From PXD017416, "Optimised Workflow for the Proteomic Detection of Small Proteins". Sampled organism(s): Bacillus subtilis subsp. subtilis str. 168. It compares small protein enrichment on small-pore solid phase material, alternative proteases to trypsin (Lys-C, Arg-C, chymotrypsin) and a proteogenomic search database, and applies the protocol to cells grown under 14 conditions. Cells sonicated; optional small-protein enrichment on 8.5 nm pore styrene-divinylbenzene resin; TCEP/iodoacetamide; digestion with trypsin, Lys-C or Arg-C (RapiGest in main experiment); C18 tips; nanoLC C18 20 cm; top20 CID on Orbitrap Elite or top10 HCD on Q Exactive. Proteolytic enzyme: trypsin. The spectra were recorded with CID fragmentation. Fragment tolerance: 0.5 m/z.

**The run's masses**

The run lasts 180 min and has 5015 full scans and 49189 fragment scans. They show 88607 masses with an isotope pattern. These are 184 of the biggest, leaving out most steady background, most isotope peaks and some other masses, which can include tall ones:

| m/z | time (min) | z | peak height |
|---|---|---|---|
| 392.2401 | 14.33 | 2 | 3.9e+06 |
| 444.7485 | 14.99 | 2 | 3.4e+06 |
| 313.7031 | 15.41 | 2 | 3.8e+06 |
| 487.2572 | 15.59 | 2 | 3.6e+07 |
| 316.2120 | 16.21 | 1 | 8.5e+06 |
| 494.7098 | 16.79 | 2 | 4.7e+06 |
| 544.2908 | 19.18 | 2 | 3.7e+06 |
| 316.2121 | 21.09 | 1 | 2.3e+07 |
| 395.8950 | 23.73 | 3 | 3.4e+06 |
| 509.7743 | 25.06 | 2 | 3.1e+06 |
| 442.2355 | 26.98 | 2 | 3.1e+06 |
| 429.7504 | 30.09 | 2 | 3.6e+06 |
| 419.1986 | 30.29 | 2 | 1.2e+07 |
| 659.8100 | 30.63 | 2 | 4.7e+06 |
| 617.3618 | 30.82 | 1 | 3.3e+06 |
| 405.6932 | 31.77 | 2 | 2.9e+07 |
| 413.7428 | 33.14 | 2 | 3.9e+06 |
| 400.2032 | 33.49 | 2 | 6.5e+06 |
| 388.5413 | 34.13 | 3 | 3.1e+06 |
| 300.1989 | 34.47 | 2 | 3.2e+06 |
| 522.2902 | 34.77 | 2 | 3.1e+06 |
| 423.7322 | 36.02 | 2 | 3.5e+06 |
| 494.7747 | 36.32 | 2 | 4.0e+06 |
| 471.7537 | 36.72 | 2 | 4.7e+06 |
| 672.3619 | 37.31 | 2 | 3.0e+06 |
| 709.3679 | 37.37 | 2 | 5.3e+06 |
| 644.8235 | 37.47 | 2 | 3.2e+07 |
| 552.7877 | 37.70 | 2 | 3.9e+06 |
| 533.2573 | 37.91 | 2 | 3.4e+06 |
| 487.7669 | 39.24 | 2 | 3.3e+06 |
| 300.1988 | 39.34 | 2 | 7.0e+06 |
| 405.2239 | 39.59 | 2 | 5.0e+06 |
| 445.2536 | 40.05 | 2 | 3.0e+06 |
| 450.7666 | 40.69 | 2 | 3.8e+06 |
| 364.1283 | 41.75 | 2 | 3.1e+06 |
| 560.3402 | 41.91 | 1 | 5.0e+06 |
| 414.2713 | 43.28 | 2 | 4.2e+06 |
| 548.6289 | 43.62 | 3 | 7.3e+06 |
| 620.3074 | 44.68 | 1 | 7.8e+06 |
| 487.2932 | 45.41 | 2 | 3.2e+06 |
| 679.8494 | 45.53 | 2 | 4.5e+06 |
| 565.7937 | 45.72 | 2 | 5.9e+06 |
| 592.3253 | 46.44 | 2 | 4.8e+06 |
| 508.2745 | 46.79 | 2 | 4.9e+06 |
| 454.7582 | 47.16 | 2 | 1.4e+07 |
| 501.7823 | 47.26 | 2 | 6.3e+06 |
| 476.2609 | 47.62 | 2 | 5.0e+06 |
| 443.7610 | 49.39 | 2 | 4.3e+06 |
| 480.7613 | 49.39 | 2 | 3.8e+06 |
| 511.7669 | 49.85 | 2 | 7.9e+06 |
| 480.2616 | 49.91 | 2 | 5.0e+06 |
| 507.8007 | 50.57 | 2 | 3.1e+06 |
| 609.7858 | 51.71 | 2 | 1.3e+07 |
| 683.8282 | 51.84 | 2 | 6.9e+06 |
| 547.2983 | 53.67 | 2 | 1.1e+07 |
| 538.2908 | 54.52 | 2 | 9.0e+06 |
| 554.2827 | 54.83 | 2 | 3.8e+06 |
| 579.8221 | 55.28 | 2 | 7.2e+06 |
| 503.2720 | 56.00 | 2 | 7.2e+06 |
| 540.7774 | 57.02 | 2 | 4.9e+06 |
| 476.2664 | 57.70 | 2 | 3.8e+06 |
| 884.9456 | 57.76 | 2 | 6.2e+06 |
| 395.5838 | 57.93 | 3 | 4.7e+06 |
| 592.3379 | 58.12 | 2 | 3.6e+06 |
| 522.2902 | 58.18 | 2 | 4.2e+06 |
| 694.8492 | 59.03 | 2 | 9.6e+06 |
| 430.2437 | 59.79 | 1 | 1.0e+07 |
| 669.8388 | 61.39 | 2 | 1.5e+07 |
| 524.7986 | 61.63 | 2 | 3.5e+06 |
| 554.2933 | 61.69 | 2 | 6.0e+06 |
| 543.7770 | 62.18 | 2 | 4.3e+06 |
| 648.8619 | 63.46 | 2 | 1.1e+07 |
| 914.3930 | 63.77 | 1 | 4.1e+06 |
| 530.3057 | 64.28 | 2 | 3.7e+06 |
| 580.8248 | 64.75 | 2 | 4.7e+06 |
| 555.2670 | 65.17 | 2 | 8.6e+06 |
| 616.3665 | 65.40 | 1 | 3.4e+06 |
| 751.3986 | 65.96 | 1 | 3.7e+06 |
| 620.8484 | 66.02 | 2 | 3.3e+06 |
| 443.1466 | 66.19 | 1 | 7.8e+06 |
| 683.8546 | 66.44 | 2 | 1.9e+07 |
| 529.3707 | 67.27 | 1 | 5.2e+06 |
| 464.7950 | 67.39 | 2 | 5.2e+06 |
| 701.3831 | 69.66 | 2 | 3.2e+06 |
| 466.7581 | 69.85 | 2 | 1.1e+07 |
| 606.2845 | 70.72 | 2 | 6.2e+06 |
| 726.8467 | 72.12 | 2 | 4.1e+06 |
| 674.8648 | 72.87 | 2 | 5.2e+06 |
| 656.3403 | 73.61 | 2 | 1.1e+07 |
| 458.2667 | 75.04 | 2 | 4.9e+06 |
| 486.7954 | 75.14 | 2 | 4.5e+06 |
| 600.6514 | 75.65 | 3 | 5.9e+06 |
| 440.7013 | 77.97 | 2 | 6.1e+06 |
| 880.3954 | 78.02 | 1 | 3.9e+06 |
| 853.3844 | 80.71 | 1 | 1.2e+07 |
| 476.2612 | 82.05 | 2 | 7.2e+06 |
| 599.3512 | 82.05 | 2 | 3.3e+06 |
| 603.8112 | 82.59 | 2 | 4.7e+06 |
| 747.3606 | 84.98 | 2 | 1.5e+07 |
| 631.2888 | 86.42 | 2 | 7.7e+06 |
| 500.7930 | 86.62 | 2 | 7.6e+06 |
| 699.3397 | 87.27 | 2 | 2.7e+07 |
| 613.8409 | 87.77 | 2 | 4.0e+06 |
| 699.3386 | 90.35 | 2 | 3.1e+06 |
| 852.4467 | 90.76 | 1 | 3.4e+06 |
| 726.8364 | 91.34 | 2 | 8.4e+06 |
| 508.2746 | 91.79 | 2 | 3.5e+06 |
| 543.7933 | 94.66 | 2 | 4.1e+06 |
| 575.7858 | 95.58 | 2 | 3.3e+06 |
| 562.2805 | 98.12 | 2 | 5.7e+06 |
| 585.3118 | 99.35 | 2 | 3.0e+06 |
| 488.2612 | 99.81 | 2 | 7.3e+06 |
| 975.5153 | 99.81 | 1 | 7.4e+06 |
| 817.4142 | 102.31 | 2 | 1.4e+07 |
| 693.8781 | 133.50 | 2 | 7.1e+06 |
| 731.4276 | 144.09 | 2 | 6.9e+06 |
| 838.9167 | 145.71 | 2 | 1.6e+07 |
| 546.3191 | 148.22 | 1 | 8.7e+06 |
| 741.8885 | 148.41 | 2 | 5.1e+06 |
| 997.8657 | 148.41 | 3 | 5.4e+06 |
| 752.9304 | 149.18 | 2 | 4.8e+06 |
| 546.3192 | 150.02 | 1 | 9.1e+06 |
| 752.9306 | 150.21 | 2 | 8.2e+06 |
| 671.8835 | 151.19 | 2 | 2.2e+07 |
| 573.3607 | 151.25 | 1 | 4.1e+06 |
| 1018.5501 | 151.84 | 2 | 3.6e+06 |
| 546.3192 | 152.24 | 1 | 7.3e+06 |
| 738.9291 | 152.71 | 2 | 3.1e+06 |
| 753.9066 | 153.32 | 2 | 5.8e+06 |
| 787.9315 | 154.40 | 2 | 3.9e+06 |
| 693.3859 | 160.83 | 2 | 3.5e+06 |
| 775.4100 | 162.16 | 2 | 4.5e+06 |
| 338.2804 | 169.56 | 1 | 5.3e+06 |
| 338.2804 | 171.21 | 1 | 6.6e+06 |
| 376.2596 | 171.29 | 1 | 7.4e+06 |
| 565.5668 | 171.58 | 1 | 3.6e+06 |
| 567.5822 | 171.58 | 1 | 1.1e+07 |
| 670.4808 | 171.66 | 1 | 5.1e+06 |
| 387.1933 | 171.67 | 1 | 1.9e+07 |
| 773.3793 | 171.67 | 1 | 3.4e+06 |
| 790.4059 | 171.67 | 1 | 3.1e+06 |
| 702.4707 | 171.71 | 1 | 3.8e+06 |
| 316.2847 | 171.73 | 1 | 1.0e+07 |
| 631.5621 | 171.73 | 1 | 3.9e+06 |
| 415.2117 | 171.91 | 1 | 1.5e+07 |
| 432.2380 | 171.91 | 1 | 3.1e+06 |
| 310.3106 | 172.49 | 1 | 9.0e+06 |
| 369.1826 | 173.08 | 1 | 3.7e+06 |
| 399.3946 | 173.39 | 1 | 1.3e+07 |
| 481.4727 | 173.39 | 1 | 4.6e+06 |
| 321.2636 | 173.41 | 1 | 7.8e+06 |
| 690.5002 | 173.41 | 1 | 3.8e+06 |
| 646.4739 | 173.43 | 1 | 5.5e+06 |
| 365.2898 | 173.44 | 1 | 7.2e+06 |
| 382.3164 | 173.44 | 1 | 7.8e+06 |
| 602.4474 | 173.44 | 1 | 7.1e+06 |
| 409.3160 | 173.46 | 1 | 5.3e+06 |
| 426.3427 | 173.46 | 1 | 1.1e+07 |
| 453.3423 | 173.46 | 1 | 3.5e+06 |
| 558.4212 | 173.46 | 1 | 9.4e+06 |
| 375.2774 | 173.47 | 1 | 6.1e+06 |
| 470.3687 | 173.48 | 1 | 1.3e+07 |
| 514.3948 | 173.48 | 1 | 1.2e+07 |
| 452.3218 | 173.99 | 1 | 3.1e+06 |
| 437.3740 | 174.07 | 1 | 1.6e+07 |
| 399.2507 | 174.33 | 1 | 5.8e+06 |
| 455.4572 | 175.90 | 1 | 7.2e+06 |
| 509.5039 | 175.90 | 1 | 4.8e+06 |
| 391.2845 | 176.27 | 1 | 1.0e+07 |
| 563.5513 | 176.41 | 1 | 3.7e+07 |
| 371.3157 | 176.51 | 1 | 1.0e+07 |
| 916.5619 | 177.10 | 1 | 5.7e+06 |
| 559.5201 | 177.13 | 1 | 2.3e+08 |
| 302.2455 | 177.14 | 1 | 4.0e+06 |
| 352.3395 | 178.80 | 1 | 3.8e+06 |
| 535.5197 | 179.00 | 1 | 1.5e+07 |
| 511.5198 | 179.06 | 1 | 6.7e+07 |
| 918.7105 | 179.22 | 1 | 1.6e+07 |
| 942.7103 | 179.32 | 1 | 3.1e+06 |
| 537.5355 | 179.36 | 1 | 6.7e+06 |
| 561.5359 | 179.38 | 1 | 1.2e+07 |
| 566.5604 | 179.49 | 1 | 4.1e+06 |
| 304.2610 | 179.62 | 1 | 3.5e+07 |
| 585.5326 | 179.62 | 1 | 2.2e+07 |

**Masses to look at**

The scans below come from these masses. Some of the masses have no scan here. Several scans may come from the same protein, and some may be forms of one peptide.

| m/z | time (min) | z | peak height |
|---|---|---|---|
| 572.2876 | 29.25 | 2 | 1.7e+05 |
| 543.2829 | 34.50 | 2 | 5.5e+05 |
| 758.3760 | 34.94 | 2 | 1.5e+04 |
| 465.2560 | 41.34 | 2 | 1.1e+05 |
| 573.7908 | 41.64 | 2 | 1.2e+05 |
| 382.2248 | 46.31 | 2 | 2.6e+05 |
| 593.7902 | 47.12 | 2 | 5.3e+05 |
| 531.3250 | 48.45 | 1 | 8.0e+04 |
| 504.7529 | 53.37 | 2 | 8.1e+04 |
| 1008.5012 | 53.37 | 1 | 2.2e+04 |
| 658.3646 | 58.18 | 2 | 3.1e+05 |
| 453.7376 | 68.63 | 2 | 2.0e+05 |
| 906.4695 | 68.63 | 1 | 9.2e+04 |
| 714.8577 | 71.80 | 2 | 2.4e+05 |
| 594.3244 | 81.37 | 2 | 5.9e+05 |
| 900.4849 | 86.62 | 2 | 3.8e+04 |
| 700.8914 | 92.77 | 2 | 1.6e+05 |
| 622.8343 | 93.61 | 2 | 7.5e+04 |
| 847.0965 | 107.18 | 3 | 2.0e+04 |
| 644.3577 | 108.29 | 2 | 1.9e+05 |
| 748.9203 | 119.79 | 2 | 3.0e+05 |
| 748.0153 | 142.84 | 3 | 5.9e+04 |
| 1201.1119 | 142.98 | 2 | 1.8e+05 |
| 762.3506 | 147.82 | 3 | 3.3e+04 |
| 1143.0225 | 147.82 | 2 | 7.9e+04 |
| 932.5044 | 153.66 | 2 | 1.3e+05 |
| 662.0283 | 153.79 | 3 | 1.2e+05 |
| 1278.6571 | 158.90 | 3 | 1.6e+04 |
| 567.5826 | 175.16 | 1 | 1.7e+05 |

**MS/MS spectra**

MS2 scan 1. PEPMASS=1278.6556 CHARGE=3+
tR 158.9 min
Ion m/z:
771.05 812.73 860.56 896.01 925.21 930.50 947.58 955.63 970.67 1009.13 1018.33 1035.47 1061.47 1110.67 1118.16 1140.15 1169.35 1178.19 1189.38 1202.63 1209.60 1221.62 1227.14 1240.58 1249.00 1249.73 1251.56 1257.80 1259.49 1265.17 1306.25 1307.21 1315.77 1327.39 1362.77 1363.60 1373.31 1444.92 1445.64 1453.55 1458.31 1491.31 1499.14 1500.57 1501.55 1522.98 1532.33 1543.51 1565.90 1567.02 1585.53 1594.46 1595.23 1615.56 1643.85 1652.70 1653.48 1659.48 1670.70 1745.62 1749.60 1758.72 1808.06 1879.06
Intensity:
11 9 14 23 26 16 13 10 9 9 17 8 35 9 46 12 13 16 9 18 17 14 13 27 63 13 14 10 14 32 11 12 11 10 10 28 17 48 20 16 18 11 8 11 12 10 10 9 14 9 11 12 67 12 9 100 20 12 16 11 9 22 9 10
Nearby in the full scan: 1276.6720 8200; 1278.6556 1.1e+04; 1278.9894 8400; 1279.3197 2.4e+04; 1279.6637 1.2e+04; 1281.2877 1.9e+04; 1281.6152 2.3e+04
Best candidate: (+43.01)-IFDIDGNEYIDYVLSWGPLILGHTNDRVVESLK - 0.30
Assignments:
y(16)^2+: 896.01
b(8): 947.58
y(19)^2+: 1061.47
b(21)^2+: 1240.58
y(22)^2+: 1249.00
y(23)^2+: 1306.25
y(24)^2+: 1362.77
b(25)^2+: 1445.64
b(12): 1501.55
y(27)^2+: 1565.90
y(28)^2+: 1594.46

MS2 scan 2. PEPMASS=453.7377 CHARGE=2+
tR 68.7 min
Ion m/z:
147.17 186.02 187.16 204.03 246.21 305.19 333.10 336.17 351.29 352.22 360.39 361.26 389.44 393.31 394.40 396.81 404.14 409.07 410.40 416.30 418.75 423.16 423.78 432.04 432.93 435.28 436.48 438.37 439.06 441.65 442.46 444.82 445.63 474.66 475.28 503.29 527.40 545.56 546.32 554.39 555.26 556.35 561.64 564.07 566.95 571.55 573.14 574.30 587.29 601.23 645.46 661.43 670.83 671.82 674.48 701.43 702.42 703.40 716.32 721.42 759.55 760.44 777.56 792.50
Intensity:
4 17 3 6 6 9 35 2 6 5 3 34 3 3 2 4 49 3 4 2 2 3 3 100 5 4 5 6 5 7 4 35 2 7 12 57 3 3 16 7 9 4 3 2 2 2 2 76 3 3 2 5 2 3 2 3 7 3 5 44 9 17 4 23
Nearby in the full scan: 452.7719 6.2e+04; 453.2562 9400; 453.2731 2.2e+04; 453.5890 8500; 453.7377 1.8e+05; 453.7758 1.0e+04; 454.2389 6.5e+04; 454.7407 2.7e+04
Best candidate: (+43.01)-AAFAAADVK - 0.90
Assignments:
y(1): 147.17
b(2): 186.02
y(2): 246.21
a(3): 305.19
b(3): 333.10
y(3): 361.26
b(4): 404.14
precursor-H2O^2+: 444.82
b(5): 475.28
y(5): 503.29
b(6): 546.32
y(6): 574.30
b(7): 661.43
y(7): 721.42
b(8): 760.44
y(8): 792.50

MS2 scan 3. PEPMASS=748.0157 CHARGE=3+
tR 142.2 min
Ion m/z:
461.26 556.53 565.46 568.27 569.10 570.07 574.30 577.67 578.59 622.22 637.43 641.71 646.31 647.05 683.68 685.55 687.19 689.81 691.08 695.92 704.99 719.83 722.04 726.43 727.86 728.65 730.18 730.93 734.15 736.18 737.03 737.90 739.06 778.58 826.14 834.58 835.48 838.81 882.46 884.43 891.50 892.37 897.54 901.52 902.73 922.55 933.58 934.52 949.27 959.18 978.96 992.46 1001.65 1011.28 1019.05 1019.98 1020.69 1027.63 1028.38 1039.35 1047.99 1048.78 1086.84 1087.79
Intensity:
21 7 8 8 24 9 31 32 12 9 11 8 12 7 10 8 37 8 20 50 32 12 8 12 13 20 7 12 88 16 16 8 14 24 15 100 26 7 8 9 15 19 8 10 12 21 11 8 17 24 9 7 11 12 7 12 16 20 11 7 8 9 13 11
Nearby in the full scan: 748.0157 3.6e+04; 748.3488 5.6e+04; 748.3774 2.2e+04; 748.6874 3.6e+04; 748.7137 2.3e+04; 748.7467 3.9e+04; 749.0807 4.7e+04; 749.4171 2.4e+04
Best candidate: YDGGHDFDLDSSVFLLDAAGK - 0.99
Assignments:
y(5): 461.26
b(10)^2+: 568.27
y(6): 574.30
y(7): 687.19
b(13)-H2O^2+: 695.92
b(13)^2+: 704.99
b(14)^2+: 778.58
y(8): 834.58
y(8) iso1: 835.48
b(16)^2+: 891.50
y(9): 933.58
b(17)^2+: 949.27
a(9): 992.46
b(19)^2+: 1019.98
y(10): 1020.69
b(20)^2+: 1048.78

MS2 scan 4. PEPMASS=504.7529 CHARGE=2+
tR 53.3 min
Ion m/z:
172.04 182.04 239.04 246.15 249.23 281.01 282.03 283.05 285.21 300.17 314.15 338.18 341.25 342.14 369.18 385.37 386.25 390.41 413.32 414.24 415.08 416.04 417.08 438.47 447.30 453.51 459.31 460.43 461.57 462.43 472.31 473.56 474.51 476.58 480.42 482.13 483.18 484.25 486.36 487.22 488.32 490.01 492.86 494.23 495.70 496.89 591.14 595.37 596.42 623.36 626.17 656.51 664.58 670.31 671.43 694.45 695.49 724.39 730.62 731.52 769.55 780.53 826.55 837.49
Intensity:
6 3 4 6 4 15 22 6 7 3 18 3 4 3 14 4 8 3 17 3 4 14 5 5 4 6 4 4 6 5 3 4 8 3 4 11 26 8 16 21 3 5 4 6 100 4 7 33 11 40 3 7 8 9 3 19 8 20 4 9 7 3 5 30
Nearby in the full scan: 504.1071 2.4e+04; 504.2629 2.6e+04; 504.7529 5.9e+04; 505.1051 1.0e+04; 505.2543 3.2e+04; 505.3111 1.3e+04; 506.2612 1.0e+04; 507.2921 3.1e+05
Best candidate: (+43.01)-QLTPESYK - 0.90
Assignments:
b(1): 172.04
b(2): 285.21
b(3)-NH3: 369.18
b(3): 386.25
b(4): 483.18
b(4) iso1: 484.25
precursor-H2O^2+: 495.70
b(5)-NH3: 595.37
b(5)-NH3 iso1: 596.42
y(5): 623.36
y(6): 724.39
y(7): 837.49

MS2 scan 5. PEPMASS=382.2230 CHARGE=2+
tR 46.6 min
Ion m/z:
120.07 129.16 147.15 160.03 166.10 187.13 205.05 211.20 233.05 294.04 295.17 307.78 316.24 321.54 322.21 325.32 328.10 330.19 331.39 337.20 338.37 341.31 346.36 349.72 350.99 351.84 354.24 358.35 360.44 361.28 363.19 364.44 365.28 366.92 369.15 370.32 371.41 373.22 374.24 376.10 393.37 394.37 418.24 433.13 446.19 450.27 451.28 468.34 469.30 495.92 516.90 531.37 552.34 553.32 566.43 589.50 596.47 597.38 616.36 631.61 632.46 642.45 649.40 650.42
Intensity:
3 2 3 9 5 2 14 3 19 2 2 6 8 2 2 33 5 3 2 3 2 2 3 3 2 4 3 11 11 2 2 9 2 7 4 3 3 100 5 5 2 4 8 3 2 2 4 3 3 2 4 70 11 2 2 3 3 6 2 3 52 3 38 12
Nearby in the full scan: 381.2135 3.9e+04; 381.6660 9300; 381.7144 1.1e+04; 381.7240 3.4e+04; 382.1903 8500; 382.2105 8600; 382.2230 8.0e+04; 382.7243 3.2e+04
Best candidate: MTISLAK - 0.90
Assignments:
y(1): 147.15
a(2): 205.05
b(2): 233.05
b(3)-H2O: 328.10
precursor-H2O^2+: 373.22
y(4): 418.24
b(4): 433.13
y(5): 531.37
y(6): 632.46

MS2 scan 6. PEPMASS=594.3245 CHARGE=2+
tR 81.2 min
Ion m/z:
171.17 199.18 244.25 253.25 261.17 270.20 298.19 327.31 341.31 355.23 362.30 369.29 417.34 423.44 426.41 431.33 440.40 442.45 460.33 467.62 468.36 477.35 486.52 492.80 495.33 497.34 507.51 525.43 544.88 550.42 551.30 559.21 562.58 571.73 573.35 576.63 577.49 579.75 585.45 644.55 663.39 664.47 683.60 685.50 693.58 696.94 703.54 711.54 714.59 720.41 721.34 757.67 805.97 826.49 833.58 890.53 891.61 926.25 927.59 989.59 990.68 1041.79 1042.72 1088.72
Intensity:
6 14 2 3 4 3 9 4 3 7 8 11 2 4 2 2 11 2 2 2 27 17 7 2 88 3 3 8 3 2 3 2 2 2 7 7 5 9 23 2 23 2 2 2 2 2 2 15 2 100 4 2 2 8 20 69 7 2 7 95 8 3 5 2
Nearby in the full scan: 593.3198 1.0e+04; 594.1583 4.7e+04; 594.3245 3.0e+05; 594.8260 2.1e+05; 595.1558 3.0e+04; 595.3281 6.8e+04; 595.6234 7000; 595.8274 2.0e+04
Best candidate: VVVGLGWDTNK - 0.99
Assignments:
a(2): 171.17
b(2): 199.18
y(2): 261.17
a(3): 270.20
b(3): 298.19
a(4): 327.31
b(4): 355.23
y(3): 362.30
a(5): 440.40
b(5): 468.36
y(4): 477.35
y(9)^2+: 495.33
b(6)-H2O: 507.51
b(6): 525.43
y(10)^2+: 544.88
precursor-H2O^2+: 585.45
y(5): 663.39
y(5) iso1: 664.47
a(7): 683.60
b(7)-H2O: 693.58
b(7): 711.54
y(6): 720.41
y(6) iso1: 721.34
b(8): 826.49
y(7): 833.58
y(8): 890.53
y(8) iso1: 891.61
b(9): 927.59
y(9): 989.59
y(9) iso1: 990.68

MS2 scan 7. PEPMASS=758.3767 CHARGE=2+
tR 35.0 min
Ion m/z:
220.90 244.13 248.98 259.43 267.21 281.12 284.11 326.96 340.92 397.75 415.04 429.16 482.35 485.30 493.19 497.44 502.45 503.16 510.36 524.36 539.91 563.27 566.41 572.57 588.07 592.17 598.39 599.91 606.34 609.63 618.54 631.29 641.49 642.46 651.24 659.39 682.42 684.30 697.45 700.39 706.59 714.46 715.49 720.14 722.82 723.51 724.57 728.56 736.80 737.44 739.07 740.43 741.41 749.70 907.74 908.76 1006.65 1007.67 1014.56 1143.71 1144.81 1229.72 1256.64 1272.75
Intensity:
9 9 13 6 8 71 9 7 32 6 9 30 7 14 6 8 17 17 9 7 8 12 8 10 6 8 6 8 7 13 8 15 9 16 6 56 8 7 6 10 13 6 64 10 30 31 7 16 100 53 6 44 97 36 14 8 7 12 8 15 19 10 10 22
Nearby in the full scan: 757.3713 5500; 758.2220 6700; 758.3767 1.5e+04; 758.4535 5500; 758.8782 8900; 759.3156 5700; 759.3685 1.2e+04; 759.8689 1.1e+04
Best candidate: not identified

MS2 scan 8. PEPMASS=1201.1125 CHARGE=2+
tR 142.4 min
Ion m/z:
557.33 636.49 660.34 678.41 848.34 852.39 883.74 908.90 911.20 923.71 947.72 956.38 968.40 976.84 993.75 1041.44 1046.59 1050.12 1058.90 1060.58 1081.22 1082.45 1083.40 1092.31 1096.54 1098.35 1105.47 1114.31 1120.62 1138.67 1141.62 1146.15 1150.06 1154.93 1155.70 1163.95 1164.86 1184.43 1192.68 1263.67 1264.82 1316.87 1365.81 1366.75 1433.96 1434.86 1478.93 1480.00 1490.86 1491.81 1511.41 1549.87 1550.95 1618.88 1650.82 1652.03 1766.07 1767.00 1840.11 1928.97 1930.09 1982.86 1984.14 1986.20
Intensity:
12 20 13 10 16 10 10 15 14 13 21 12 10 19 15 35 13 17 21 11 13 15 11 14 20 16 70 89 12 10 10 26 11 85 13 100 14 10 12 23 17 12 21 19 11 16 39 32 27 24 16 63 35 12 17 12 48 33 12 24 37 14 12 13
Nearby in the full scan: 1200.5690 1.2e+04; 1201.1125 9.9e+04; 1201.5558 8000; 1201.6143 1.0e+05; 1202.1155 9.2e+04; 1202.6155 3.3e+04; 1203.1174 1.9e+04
Best candidate: FSAIGSGYQGGLARIATDYGLQVG - 0.99
Assignments:
y(6): 636.49
y(8): 852.39
y(18)-H2O^2+ or b(9): 911.20
y(9): 923.71
b(10): 968.40
b(20)^2+: 993.75
b(21)^2+: 1050.12
b(22)^2+: 1114.31
b(12)-H2O: 1120.62
b(12): 1138.67
b(23)^2+: 1163.95
y(12): 1263.67
y(12) iso1: 1264.82
b(14): 1365.81
b(14) iso1: 1366.75
y(14): 1433.96
b(15): 1478.93
b(15) iso1: 1480.00
y(15): 1490.86
y(15) iso1: 1491.81
b(16): 1549.87
b(16) iso1: 1550.95
y(16): 1618.88
b(17): 1650.82
b(18): 1766.07
b(18) iso1: 1767.00
b(19): 1928.97
y(20): 1982.86
b(20): 1986.20

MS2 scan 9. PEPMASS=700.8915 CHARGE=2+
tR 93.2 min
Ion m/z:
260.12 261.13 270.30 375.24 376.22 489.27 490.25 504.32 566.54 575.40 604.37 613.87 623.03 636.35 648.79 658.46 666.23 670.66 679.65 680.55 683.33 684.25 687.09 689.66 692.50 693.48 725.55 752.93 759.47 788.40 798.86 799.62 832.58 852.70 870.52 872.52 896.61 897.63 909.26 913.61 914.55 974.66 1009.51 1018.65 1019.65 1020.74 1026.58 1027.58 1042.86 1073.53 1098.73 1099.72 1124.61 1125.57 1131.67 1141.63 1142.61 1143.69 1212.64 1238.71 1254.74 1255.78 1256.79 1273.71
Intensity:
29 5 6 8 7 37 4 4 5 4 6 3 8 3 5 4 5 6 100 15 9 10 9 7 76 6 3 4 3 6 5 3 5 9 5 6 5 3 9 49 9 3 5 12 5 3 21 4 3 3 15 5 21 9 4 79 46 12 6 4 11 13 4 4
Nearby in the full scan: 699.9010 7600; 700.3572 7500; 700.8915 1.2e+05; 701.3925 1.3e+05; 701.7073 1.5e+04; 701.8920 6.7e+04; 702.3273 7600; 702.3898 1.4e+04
Best candidate: (+43.01)-LLIGERTAEDIK - 0.85
Assignments:
y(2): 260.12
b(2): 270.30
y(3): 375.24
y(4): 504.32
y(5): 575.40
y(11)^2+: 623.03
y(6)-H2O: 658.46
b(6): 725.55
y(7): 832.58
b(9)-NH3: 1009.51
y(9): 1018.65
y(9) iso1: 1019.65
b(9): 1026.58
b(9) iso1: 1027.58
b(10)-NH3: 1124.61
b(10)-NH3 iso1: 1125.57
y(10): 1131.67
b(10): 1141.63
b(10) iso1: 1142.61
b(11): 1254.74

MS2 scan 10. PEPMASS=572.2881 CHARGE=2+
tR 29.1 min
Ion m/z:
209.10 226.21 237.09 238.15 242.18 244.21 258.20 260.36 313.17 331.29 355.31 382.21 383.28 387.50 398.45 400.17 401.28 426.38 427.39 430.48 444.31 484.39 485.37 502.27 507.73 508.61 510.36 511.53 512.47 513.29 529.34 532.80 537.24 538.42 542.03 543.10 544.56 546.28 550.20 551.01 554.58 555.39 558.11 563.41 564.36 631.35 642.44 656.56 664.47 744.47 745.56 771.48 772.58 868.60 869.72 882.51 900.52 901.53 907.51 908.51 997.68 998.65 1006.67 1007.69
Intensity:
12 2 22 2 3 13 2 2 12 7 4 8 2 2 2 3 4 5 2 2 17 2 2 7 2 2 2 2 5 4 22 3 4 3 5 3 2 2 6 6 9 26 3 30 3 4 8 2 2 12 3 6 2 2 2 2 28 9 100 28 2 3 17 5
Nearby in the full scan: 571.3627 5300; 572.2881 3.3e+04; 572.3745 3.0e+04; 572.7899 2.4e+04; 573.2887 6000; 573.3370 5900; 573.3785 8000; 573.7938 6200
Best candidate: HVYLEEEPK - 0.99
Assignments:
a(2): 209.10
b(2): 237.09
y(2): 244.21
y(3)-H2O: 355.31
b(3)-H2O: 382.21
b(3)-H2O iso1: 383.28
b(3): 400.17
y(4)-H2O: 484.39
y(4): 502.27
precursor-H2O^2+: 563.41
y(5): 631.35
b(5): 642.44
y(6): 744.47
y(6) iso1: 745.56
b(6): 771.48
b(6) iso1: 772.58
b(7)-H2O: 882.51
b(7): 900.52
b(7) iso1: 901.53
y(7): 907.51
y(7) iso1: 908.51
y(8): 1006.67
y(8) iso1: 1007.69

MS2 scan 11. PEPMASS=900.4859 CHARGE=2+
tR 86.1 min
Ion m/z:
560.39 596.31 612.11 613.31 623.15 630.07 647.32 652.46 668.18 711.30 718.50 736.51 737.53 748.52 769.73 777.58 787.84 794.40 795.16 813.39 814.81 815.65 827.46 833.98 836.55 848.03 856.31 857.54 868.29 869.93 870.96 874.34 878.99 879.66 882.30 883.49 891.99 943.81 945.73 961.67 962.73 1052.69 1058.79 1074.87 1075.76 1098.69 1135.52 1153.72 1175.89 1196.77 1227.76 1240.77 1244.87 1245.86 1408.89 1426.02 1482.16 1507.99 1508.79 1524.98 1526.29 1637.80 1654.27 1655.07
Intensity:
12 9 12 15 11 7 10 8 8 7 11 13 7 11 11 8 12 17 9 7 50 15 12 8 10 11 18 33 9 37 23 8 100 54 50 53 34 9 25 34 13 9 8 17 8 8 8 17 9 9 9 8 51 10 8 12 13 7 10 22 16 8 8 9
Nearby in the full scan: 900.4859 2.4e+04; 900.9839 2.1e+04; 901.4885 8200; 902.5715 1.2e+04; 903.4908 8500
Best candidate: (+43.01)-EGVNIGLIGRTSANVEK - 0.90
Assignments:
y(5): 560.39
b(6)-NH3: 596.31
b(6): 613.31
y(12)^2+: 623.15
y(6): 647.32
y(14)^2+: 736.51
y(7): 748.52
y(16)^2+: 814.81
b(9)-NH3: 879.66
y(9): 961.67
y(9) iso1: 962.73
b(10): 1052.69
y(10): 1074.87
y(10) iso1: 1075.76
b(11): 1153.72
y(12)-NH3: 1227.76
b(12): 1240.77
y(12): 1244.87
y(12) iso1: 1245.86
b(14)-NH3: 1408.89
b(14): 1426.02
b(15)-NH3: 1507.99
b(15): 1524.98

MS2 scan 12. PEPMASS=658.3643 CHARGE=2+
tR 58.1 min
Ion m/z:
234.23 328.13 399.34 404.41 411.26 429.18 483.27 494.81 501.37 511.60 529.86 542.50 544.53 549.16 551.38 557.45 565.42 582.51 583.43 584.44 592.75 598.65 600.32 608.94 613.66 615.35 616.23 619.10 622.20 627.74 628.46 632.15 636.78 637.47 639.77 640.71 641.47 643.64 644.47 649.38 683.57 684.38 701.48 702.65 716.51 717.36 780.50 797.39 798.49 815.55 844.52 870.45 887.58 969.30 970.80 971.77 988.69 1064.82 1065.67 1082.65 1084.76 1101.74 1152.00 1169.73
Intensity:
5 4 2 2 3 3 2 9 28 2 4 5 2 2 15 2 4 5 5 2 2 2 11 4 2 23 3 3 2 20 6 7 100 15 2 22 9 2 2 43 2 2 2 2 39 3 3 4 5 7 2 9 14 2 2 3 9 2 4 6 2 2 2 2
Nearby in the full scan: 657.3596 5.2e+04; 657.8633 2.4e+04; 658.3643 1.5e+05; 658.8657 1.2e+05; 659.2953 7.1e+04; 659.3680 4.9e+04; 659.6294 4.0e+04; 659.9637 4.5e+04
Best candidate: VDLTK(+43.01)TNPGLSK - 0.90
Assignments:
y(2): 234.23
b(3): 328.13
y(4): 404.41
b(4)-H2O: 411.26
b(4): 429.18
y(5)-H2O: 483.27
y(9)^2+: 494.81
y(5): 501.37
y(10)^2+: 551.38
b(5)-H2O: 582.51
b(5)-NH3: 583.43
b(5)-NH3 iso1: 584.44
b(5): 600.32
y(11)^2+: 608.94
y(6): 615.35
y(6) iso1: 616.23
precursor-H2O^2+: 649.38
b(6)-H2O: 683.57
b(6): 701.48
y(7): 716.51
y(7) iso1: 717.36
b(7)-NH3: 798.49
b(7): 815.55
y(8)-NH3: 870.45
y(8): 887.58
y(9): 988.69
b(10)-NH3: 1065.67
b(10): 1082.65
y(10): 1101.74
b(11): 1169.73

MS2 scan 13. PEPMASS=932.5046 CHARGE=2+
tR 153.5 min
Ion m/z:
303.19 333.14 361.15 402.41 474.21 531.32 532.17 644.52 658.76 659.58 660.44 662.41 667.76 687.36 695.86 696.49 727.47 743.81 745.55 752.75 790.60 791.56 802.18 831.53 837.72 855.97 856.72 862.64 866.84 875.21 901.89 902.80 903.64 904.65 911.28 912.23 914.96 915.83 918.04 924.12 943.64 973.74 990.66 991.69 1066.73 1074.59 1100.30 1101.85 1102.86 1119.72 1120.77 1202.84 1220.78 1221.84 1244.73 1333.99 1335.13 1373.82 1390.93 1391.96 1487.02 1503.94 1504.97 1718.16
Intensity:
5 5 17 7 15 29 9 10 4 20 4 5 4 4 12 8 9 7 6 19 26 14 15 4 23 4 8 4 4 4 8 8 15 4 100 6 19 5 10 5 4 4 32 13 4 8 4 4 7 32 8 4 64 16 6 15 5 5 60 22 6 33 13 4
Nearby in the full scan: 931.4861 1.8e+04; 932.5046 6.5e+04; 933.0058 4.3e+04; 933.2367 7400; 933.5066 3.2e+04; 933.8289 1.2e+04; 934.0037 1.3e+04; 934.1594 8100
Best candidate: (+43.01)-FAVLGLTESLMQEVRK - 0.90
Assignments:
y(2): 303.19
a(3): 333.14
b(3): 361.15
y(3): 402.41
b(4): 474.21
y(4) or b(5): 531.32
b(6): 644.52
y(5): 659.58
y(5) iso1: 660.44
y(12)^2+: 695.86
b(7)-H2O: 727.47
b(7): 745.55
y(13)^2+: 752.75
y(6): 790.60
y(6) iso1: 791.56
y(14)^2+: 802.18
y(15)^2+: 837.72
b(8)-H2O: 856.72
y(7): 903.64
y(7) iso1: 904.65
b(9)-H2O: 943.64
y(8)-NH3: 973.74
y(8): 990.66
y(8) iso1: 991.69
b(10): 1074.59
y(9)-H2O: 1101.85
y(9): 1119.72
y(9) iso1: 1120.77
y(10)-H2O: 1202.84
y(10): 1220.78
y(10) iso1: 1221.84
y(11) or b(12): 1333.99
y(12)-NH3: 1373.82
y(12): 1390.93
y(12) iso1: 1391.96
y(13)-NH3: 1487.02
y(13): 1503.94
y(13) iso1: 1504.97
b(15): 1718.16

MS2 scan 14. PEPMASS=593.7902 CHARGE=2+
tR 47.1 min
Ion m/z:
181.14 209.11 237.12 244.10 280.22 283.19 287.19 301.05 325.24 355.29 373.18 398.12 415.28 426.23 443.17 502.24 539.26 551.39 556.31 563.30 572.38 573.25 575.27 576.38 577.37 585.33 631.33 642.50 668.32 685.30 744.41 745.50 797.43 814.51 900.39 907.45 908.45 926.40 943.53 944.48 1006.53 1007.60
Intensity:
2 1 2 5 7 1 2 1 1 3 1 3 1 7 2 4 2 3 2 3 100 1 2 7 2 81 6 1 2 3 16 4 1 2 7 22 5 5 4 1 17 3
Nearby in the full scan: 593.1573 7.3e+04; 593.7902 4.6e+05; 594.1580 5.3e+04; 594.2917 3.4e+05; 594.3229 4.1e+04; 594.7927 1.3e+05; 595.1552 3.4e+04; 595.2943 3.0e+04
Against scan 10, the neutral mass is about 43.00 Da heavier. Recurring here: that scan's y(2), y(4), y(5), y(6), y(7) and y(8). Shifted by that mass: that scan's b(2) to 280.22, b(3) to 443.17, b(5) to 685.30, b(6) to 814.51, b(7) to 943.53.
Best candidate: (+43.01)-HVYLEEEPK - 0.85
Assignments:
b(1): 181.14
y(2): 244.10
b(2): 280.22
y(3)-H2O: 355.29
y(3): 373.18
b(3)-NH3: 426.23
b(3): 443.17
y(4): 502.24
b(4): 556.31
y(5): 631.33
b(5): 685.30
y(6): 744.41
y(6) iso1: 745.50
b(6): 814.51
y(7): 907.45
y(7) iso1: 908.45
b(7): 943.53
b(7) iso1: 944.48
y(8): 1006.53
y(8) iso1: 1007.60

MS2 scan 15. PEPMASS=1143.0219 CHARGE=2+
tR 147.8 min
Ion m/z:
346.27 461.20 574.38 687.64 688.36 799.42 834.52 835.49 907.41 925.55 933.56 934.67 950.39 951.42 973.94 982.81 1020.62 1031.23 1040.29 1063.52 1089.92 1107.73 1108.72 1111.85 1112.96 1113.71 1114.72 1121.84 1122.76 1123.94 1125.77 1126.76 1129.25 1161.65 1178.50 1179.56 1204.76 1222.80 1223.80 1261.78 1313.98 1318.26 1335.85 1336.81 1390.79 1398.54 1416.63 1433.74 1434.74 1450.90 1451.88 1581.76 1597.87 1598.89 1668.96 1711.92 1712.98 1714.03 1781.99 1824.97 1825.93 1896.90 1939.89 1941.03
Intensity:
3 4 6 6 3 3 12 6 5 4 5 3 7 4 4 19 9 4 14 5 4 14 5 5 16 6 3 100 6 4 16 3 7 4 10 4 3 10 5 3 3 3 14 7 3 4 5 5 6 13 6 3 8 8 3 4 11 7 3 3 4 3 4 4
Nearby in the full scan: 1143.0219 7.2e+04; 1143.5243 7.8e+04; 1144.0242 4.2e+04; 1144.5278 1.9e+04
Against scan 3, the neutral mass is about 43.00 Da heavier. Shared peaks include scan 3's y(5), y(6), y(7), y(8), y(9) and y(10).
Best candidate: (+43.01)-YDGGHDFDLDSSVFLLDAAGK - 0.85
Assignments:
y(4): 346.27
y(5): 461.20
y(6): 574.38
y(7): 687.64
b(6): 688.36
y(8): 834.52
y(17)^2+: 925.55
y(9): 933.56
y(9) iso1: 934.67
b(8): 950.39
b(8) iso1: 951.42
y(19)^2+: 982.81
y(10): 1020.62
y(20)^2+: 1040.29
b(9): 1063.52
y(11): 1107.73
y(11) iso1: 1108.72
b(10): 1178.50
b(10) iso1: 1179.56
y(12)-H2O: 1204.76
y(12): 1222.80
y(12) iso1: 1223.80
y(13): 1335.85
y(13) iso1: 1336.81
y(14): 1450.90
y(15): 1597.87
b(15): 1711.92
y(16): 1712.98
y(16) iso1: 1714.03
b(16): 1824.97
b(17): 1939.89
b(17) iso1: 1941.03

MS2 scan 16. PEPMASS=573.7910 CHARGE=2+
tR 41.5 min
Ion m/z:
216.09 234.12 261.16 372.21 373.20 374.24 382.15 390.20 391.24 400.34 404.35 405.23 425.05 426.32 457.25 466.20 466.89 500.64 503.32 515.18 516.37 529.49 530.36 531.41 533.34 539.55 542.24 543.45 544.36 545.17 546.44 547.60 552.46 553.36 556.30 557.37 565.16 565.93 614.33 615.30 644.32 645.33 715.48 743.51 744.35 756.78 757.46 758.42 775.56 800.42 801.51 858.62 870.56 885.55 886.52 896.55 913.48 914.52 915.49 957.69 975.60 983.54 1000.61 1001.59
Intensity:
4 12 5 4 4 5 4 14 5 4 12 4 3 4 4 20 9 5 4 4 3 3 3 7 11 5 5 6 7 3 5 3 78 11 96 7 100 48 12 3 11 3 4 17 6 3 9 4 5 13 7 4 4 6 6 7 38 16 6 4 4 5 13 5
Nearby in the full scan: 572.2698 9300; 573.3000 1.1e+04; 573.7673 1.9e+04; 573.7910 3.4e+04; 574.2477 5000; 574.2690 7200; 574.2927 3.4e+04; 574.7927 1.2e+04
Best candidate: (+43.01)-GDRLEEGISK - 0.80
Assignments:
b(2): 216.09
y(2): 234.12
b(3): 372.21
y(4): 404.35
y(4) iso1: 405.23
y(8)^2+: 466.20
y(5): 533.34
precursor-H2O^2+: 565.16
b(5): 614.33
b(5) iso1: 615.30
y(6)-H2O: 644.32
b(6): 743.51
b(6) iso1: 744.35
y(7)-H2O: 757.46
y(7): 775.56
b(7): 800.42
b(7) iso1: 801.51
b(8)-NH3: 896.55
b(8): 913.48
b(9)-NH3: 983.54
b(9): 1000.61
b(9) iso1: 1001.59

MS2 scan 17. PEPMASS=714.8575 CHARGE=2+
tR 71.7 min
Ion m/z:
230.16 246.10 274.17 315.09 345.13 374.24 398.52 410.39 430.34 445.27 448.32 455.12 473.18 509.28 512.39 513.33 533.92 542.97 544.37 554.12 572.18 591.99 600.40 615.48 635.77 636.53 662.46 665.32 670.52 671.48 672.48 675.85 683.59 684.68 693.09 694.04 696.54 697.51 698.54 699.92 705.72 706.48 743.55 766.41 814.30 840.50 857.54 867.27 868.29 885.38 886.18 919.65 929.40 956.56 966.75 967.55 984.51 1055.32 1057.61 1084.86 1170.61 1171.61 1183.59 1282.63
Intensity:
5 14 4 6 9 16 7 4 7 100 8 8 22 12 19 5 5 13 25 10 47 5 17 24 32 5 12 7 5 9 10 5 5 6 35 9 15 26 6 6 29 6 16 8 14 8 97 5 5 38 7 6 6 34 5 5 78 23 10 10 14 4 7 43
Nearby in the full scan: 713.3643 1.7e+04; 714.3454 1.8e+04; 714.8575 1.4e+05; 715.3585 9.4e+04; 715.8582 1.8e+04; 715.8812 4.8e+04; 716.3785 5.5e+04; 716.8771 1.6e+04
Best candidate: (+43.01)-DADQVNQAVAQVK - 0.90
Assignments:
b(2): 230.16
y(2): 246.10
b(3): 345.13
y(3): 374.24
y(4): 445.27
b(4)-H2O: 455.12
b(4): 473.18
y(10)^2+: 542.97
y(5): 544.37
b(5)-H2O: 554.12
b(5): 572.18
y(11)^2+: 600.40
y(6): 615.48
y(12)^2+: 635.77
precursor-H2O^2+: 705.72
y(7): 743.55
b(7): 814.30
y(8)-NH3: 840.50
y(8): 857.54
b(8)-H2O: 867.27
b(8): 885.38
b(8) iso1: 886.18
y(9): 956.56
b(9)-NH3: 967.55
b(9): 984.51
b(11): 1183.59
b(12): 1282.63

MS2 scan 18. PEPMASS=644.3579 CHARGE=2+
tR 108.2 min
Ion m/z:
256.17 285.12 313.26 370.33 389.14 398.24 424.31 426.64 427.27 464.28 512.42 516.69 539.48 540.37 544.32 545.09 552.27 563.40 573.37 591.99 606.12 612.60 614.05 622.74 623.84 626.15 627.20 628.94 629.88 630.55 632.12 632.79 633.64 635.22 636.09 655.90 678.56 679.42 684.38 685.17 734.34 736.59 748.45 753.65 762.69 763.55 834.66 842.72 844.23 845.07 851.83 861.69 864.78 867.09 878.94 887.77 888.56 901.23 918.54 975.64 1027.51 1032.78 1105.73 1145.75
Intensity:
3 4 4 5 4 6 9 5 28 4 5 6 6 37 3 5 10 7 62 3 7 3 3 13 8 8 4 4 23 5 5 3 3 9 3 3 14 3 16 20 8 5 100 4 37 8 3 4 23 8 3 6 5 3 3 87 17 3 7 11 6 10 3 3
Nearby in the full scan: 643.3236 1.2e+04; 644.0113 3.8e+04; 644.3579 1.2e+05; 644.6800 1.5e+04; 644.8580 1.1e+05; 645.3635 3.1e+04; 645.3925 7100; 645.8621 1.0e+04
Best candidate: (+43.01)-VIGGGLPVGAYGGK - 0.90
Assignments:
b(2): 256.17
b(3): 313.26
b(4): 370.33
y(4): 424.31
b(5): 427.27
a(6): 512.42
b(6): 540.37
y(6): 552.27
y(13)^2+: 573.37
precursor-H2O^2+: 635.22
b(8): 736.59
y(8): 748.45
y(10): 918.54
y(11): 975.64
b(11): 1027.51
y(12): 1032.78
y(13): 1145.75

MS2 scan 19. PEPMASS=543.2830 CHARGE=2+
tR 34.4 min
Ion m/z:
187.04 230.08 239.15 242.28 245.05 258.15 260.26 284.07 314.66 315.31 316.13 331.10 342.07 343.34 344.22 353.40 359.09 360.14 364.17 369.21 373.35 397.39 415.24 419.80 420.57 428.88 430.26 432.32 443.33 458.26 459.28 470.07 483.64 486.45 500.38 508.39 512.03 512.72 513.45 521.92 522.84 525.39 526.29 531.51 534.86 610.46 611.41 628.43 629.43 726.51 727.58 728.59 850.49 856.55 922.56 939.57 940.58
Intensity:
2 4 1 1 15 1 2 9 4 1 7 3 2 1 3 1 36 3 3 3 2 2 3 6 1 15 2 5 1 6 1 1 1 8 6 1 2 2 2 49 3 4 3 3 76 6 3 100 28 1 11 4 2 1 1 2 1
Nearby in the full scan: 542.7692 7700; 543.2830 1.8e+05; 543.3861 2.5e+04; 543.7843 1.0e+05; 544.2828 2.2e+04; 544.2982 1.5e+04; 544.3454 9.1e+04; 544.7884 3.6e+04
Best candidate: (+43.01)-ADEVPVREK - 0.90
Assignments:
b(2): 230.08
y(5)^2+: 314.66
a(3): 331.10
b(3): 359.09
b(3) iso1: 360.14
y(3)-NH3: 415.24
y(7)-H2O^2+: 419.80
y(7)^2+: 428.88
a(4): 430.26
y(3): 432.32
b(4): 458.26
b(4) iso1: 459.28
y(8)^2+: 486.45
y(4)-H2O: 513.45
y(4): 531.51
y(5)-H2O: 610.46
y(5): 628.43
y(5) iso1: 629.43
y(6): 727.58
y(6) iso1: 728.59

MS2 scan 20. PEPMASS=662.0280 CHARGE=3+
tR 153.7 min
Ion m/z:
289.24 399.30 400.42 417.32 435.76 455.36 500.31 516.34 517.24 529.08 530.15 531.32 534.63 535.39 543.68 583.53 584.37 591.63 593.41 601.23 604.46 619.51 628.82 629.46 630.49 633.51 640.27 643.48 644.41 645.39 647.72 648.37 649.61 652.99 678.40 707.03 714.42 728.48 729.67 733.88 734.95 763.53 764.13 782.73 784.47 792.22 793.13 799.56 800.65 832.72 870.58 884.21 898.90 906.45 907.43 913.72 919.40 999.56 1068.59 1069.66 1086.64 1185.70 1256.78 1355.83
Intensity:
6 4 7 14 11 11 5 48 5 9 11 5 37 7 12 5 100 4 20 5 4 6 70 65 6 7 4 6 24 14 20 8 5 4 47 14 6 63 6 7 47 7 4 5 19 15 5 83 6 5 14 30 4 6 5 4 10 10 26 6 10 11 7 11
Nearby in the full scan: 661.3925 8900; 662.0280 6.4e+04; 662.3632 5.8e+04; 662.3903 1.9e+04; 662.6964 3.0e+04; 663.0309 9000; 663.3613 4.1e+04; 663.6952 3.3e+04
Best candidate: (+43.01)-EVEEALRESVAVIVQAAK - 0.80
Assignments:
y(3): 289.24
y(4)-H2O: 399.30
y(4): 417.32
b(7)^2+: 435.76
b(8)^2+: 500.31
y(5): 516.34
y(5) iso1: 517.24
y(15)^3+: 529.08
b(4): 530.15
b(4) iso1: 531.32
b(9)^2+: 543.68
b(10)-H2O^2+: 584.37
b(10)^2+: 593.41
b(5): 601.23
b(11)^2+: 628.82
y(6): 629.46
y(6) iso1: 630.49
b(12)^2+: 678.40
b(6): 714.42
y(7): 728.48
y(7) iso1: 729.67
b(13)^2+: 734.95
b(14)^2+: 784.47
y(8): 799.56
y(8) iso1: 800.65
b(7): 870.58
b(16)^2+: 884.21
b(17)^2+: 919.40
b(8): 999.56
b(9)-H2O: 1068.59
b(9)-H2O iso1: 1069.66
b(9): 1086.64
b(10): 1185.70
b(11): 1256.78
b(12): 1355.83

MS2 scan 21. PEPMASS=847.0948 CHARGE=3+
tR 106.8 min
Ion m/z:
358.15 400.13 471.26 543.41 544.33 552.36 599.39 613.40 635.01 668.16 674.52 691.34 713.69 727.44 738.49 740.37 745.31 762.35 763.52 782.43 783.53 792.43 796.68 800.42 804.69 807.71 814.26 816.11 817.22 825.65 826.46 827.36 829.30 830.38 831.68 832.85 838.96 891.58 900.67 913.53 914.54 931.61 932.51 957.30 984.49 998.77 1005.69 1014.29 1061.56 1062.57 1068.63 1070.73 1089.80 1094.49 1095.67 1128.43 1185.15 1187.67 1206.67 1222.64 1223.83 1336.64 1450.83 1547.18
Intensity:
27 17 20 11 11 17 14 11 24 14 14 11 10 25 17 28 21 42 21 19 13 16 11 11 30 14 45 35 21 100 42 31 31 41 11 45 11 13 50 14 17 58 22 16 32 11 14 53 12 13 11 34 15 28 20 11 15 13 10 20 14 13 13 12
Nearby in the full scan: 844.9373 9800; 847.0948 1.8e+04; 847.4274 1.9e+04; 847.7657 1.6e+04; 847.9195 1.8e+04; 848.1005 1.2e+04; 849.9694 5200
Best candidate: (+43.01)-AGDIINISSTAGQRGAAVTSAYSASK - 0.35
Assignments:
b(4): 400.13
y(13)^2+: 635.01
y(15)^2+: 727.44
b(7): 740.37
y(8): 814.26
y(19)-H2O^2+: 891.58
y(19)^2+: 900.67
y(9): 913.53
y(20)^2+ or b(20)^2+: 957.30
y(10): 984.49
y(21)^2+: 1014.29
y(22)^2+: 1070.73
y(12)-H2O: 1094.49
y(12)-H2O iso1: 1095.67

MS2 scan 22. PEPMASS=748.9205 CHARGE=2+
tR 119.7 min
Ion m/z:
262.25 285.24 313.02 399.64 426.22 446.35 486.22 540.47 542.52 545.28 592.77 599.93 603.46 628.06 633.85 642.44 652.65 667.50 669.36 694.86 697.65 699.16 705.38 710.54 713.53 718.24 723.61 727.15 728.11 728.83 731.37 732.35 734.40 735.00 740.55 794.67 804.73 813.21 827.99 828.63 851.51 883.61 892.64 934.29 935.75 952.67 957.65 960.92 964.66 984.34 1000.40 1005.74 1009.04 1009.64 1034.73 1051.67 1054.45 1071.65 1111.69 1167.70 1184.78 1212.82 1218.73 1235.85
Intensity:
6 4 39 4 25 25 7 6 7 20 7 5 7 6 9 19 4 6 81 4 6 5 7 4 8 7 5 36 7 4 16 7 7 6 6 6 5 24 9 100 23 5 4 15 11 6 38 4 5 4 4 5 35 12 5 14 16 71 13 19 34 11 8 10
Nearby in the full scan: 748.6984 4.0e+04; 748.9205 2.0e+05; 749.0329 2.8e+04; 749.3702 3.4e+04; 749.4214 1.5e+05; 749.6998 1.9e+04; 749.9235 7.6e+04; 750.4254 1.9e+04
Best candidate: (+43.01)-GIVLNEPSVVALDK - 0.85
Assignments:
y(2): 262.25
a(3): 285.24
b(3): 313.02
b(4): 426.22
y(4): 446.35
b(5): 540.47
y(5): 545.28
y(12)^2+: 642.44
b(6): 669.36
y(13)^2+: 699.16
y(7)-H2O: 713.53
y(7): 731.37
y(7) iso1: 732.35
y(8): 828.63
b(9)-NH3: 935.75
b(9): 952.67
y(9): 957.65
b(10)-NH3: 1034.73
b(10): 1051.67
y(10): 1071.65
y(11)-NH3: 1167.70
y(11): 1184.78
b(12)-NH3: 1218.73
b(12): 1235.85

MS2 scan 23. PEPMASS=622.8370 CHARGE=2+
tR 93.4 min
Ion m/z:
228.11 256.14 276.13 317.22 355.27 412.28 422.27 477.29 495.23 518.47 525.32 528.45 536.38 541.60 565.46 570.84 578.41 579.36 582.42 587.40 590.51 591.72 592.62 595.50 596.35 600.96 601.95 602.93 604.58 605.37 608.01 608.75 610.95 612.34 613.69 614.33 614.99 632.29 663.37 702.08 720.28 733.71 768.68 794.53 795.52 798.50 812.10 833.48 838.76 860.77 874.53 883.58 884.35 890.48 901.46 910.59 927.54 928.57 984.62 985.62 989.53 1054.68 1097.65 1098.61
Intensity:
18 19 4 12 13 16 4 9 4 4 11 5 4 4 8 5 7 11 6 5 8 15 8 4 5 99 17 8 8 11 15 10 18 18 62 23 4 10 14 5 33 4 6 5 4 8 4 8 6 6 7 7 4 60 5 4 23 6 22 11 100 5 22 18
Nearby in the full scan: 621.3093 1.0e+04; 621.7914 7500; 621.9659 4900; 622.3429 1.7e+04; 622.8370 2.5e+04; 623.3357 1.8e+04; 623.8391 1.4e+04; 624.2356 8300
Against scan 6, the neutral mass is about 57.03 Da heavier. Shared peaks include that scan's y(4), y(5), y(6), y(7), y(8) and y(9). Moved by the same mass: that scan's b(2) to 256.14, b(3) to 355.27, b(4) to 412.28, b(5) to 525.32, b(6) to 582.42.
Best candidate: (+57.02)-VVVGLGWDTNK - 0.75
Assignments:
a(2): 228.11
b(2): 256.14
b(3): 355.27
b(4): 412.28
y(4): 477.29
b(5): 525.32
b(6): 582.42
precursor-H2O^2+: 613.69
y(5): 663.37
y(6): 720.28
y(7): 833.48
b(8): 883.58
y(8): 890.48
b(9): 984.62
b(9) iso1: 985.62
y(9): 989.53
b(10): 1098.61

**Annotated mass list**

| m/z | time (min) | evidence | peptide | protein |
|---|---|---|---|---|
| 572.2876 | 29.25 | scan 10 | HVYLEEEPK | mbl |
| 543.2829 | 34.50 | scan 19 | (+43.01)-ADEVPVREK | rpoY |
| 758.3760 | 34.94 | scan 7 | unassigned | - |
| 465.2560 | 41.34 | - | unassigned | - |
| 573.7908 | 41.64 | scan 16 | (+43.01)-GDRLEEGISK (uncertain) | hemL, if the peptide is right |
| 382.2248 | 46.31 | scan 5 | MTISLAK | yceD |
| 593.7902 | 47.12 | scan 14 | (+43.01)-HVYLEEEPK | mbl |
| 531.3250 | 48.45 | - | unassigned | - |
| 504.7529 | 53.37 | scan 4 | (+43.01)-QLTPESYK | hemL |
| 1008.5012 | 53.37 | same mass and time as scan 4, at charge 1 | (+43.01)-QLTPESYK | hemL |
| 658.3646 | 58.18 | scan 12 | VDLTK(+43.01)TNPGLSK | yceD |
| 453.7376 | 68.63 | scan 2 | (+43.01)-AAFAAADVK | yoxD |
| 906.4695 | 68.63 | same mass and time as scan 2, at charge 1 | (+43.01)-AAFAAADVK | yoxD |
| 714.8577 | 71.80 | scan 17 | (+43.01)-DADQVNQAVAQVK | yoxD |
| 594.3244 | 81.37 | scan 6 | VVVGLGWDTNK | yceD |
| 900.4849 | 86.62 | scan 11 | (+43.01)-EGVNIGLIGRTSANVEK | yoxD |
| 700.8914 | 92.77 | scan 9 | (+43.01)-LLIGERTAEDIK | mbl |
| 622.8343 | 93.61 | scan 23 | (+57.02)-VVVGLGWDTNK (uncertain) | yceD, if the peptide is right |
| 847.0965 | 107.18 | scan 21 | (+43.01)-AGDIINISSTAGQRGAAVTSAYSASK (only a guess) | yoxD, if the peptide is right |
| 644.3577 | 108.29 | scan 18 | (+43.01)-VIGGGLPVGAYGGK | hemL |
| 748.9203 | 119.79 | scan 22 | (+43.01)-GIVLNEPSVVALDK | mbl |
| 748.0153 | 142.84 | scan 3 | YDGGHDFDLDSSVFLLDAAGK | yceD |
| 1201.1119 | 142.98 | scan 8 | FSAIGSGYQGGLARIATDYGLQVG | yceD |
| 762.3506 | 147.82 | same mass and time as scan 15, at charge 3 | (+43.01)-YDGGHDFDLDSSVFLLDAAGK | yceD |
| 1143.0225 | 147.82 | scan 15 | (+43.01)-YDGGHDFDLDSSVFLLDAAGK | yceD |
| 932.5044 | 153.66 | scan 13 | (+43.01)-FAVLGLTESLMQEVRK | yoxD |
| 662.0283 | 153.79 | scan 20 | (+43.01)-EVEEALRESVAVIVQAAK (uncertain) | mbl, if the peptide is right |
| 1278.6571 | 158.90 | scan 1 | (+43.01)-IFDIDGNEYIDYVLSWGPLILGHTNDRVVESLK (only a guess) | hemL, if the peptide is right |
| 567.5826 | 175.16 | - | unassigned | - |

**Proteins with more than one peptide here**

- Scans 2, 11, 13 and 17: 4 peptides of Uncharacterized oxidoreductase YoxD (yoxD, P14802). These scans cover residues 29-45, 57-78 and 160-175 of its 238 residues. Scan 21 may belong here too.
- Scans 3, 5, 6, 8, 12 and 15: 5 peptides of General stress protein 16U (yceD, P80875). These scans cover residues 1-7, 11-54 and 170-193 of its 193 residues. Scan 23 may belong here too.
- Scans 4 and 18: 2 peptides of Glutamate-1-semialdehyde 2,1-aminomutase (hemL, P30949). These scans cover residues 269-282 and 317-324 of its 430 residues. Scans 1 and 16 may belong here too.
- Scans 9, 10, 14 and 22: 3 peptides of Cell shape-determining protein Mbl (mbl, P39751). These scans cover residues 23-36, 125-133 and 196-207 of its 333 residues. Scan 20 may belong here too.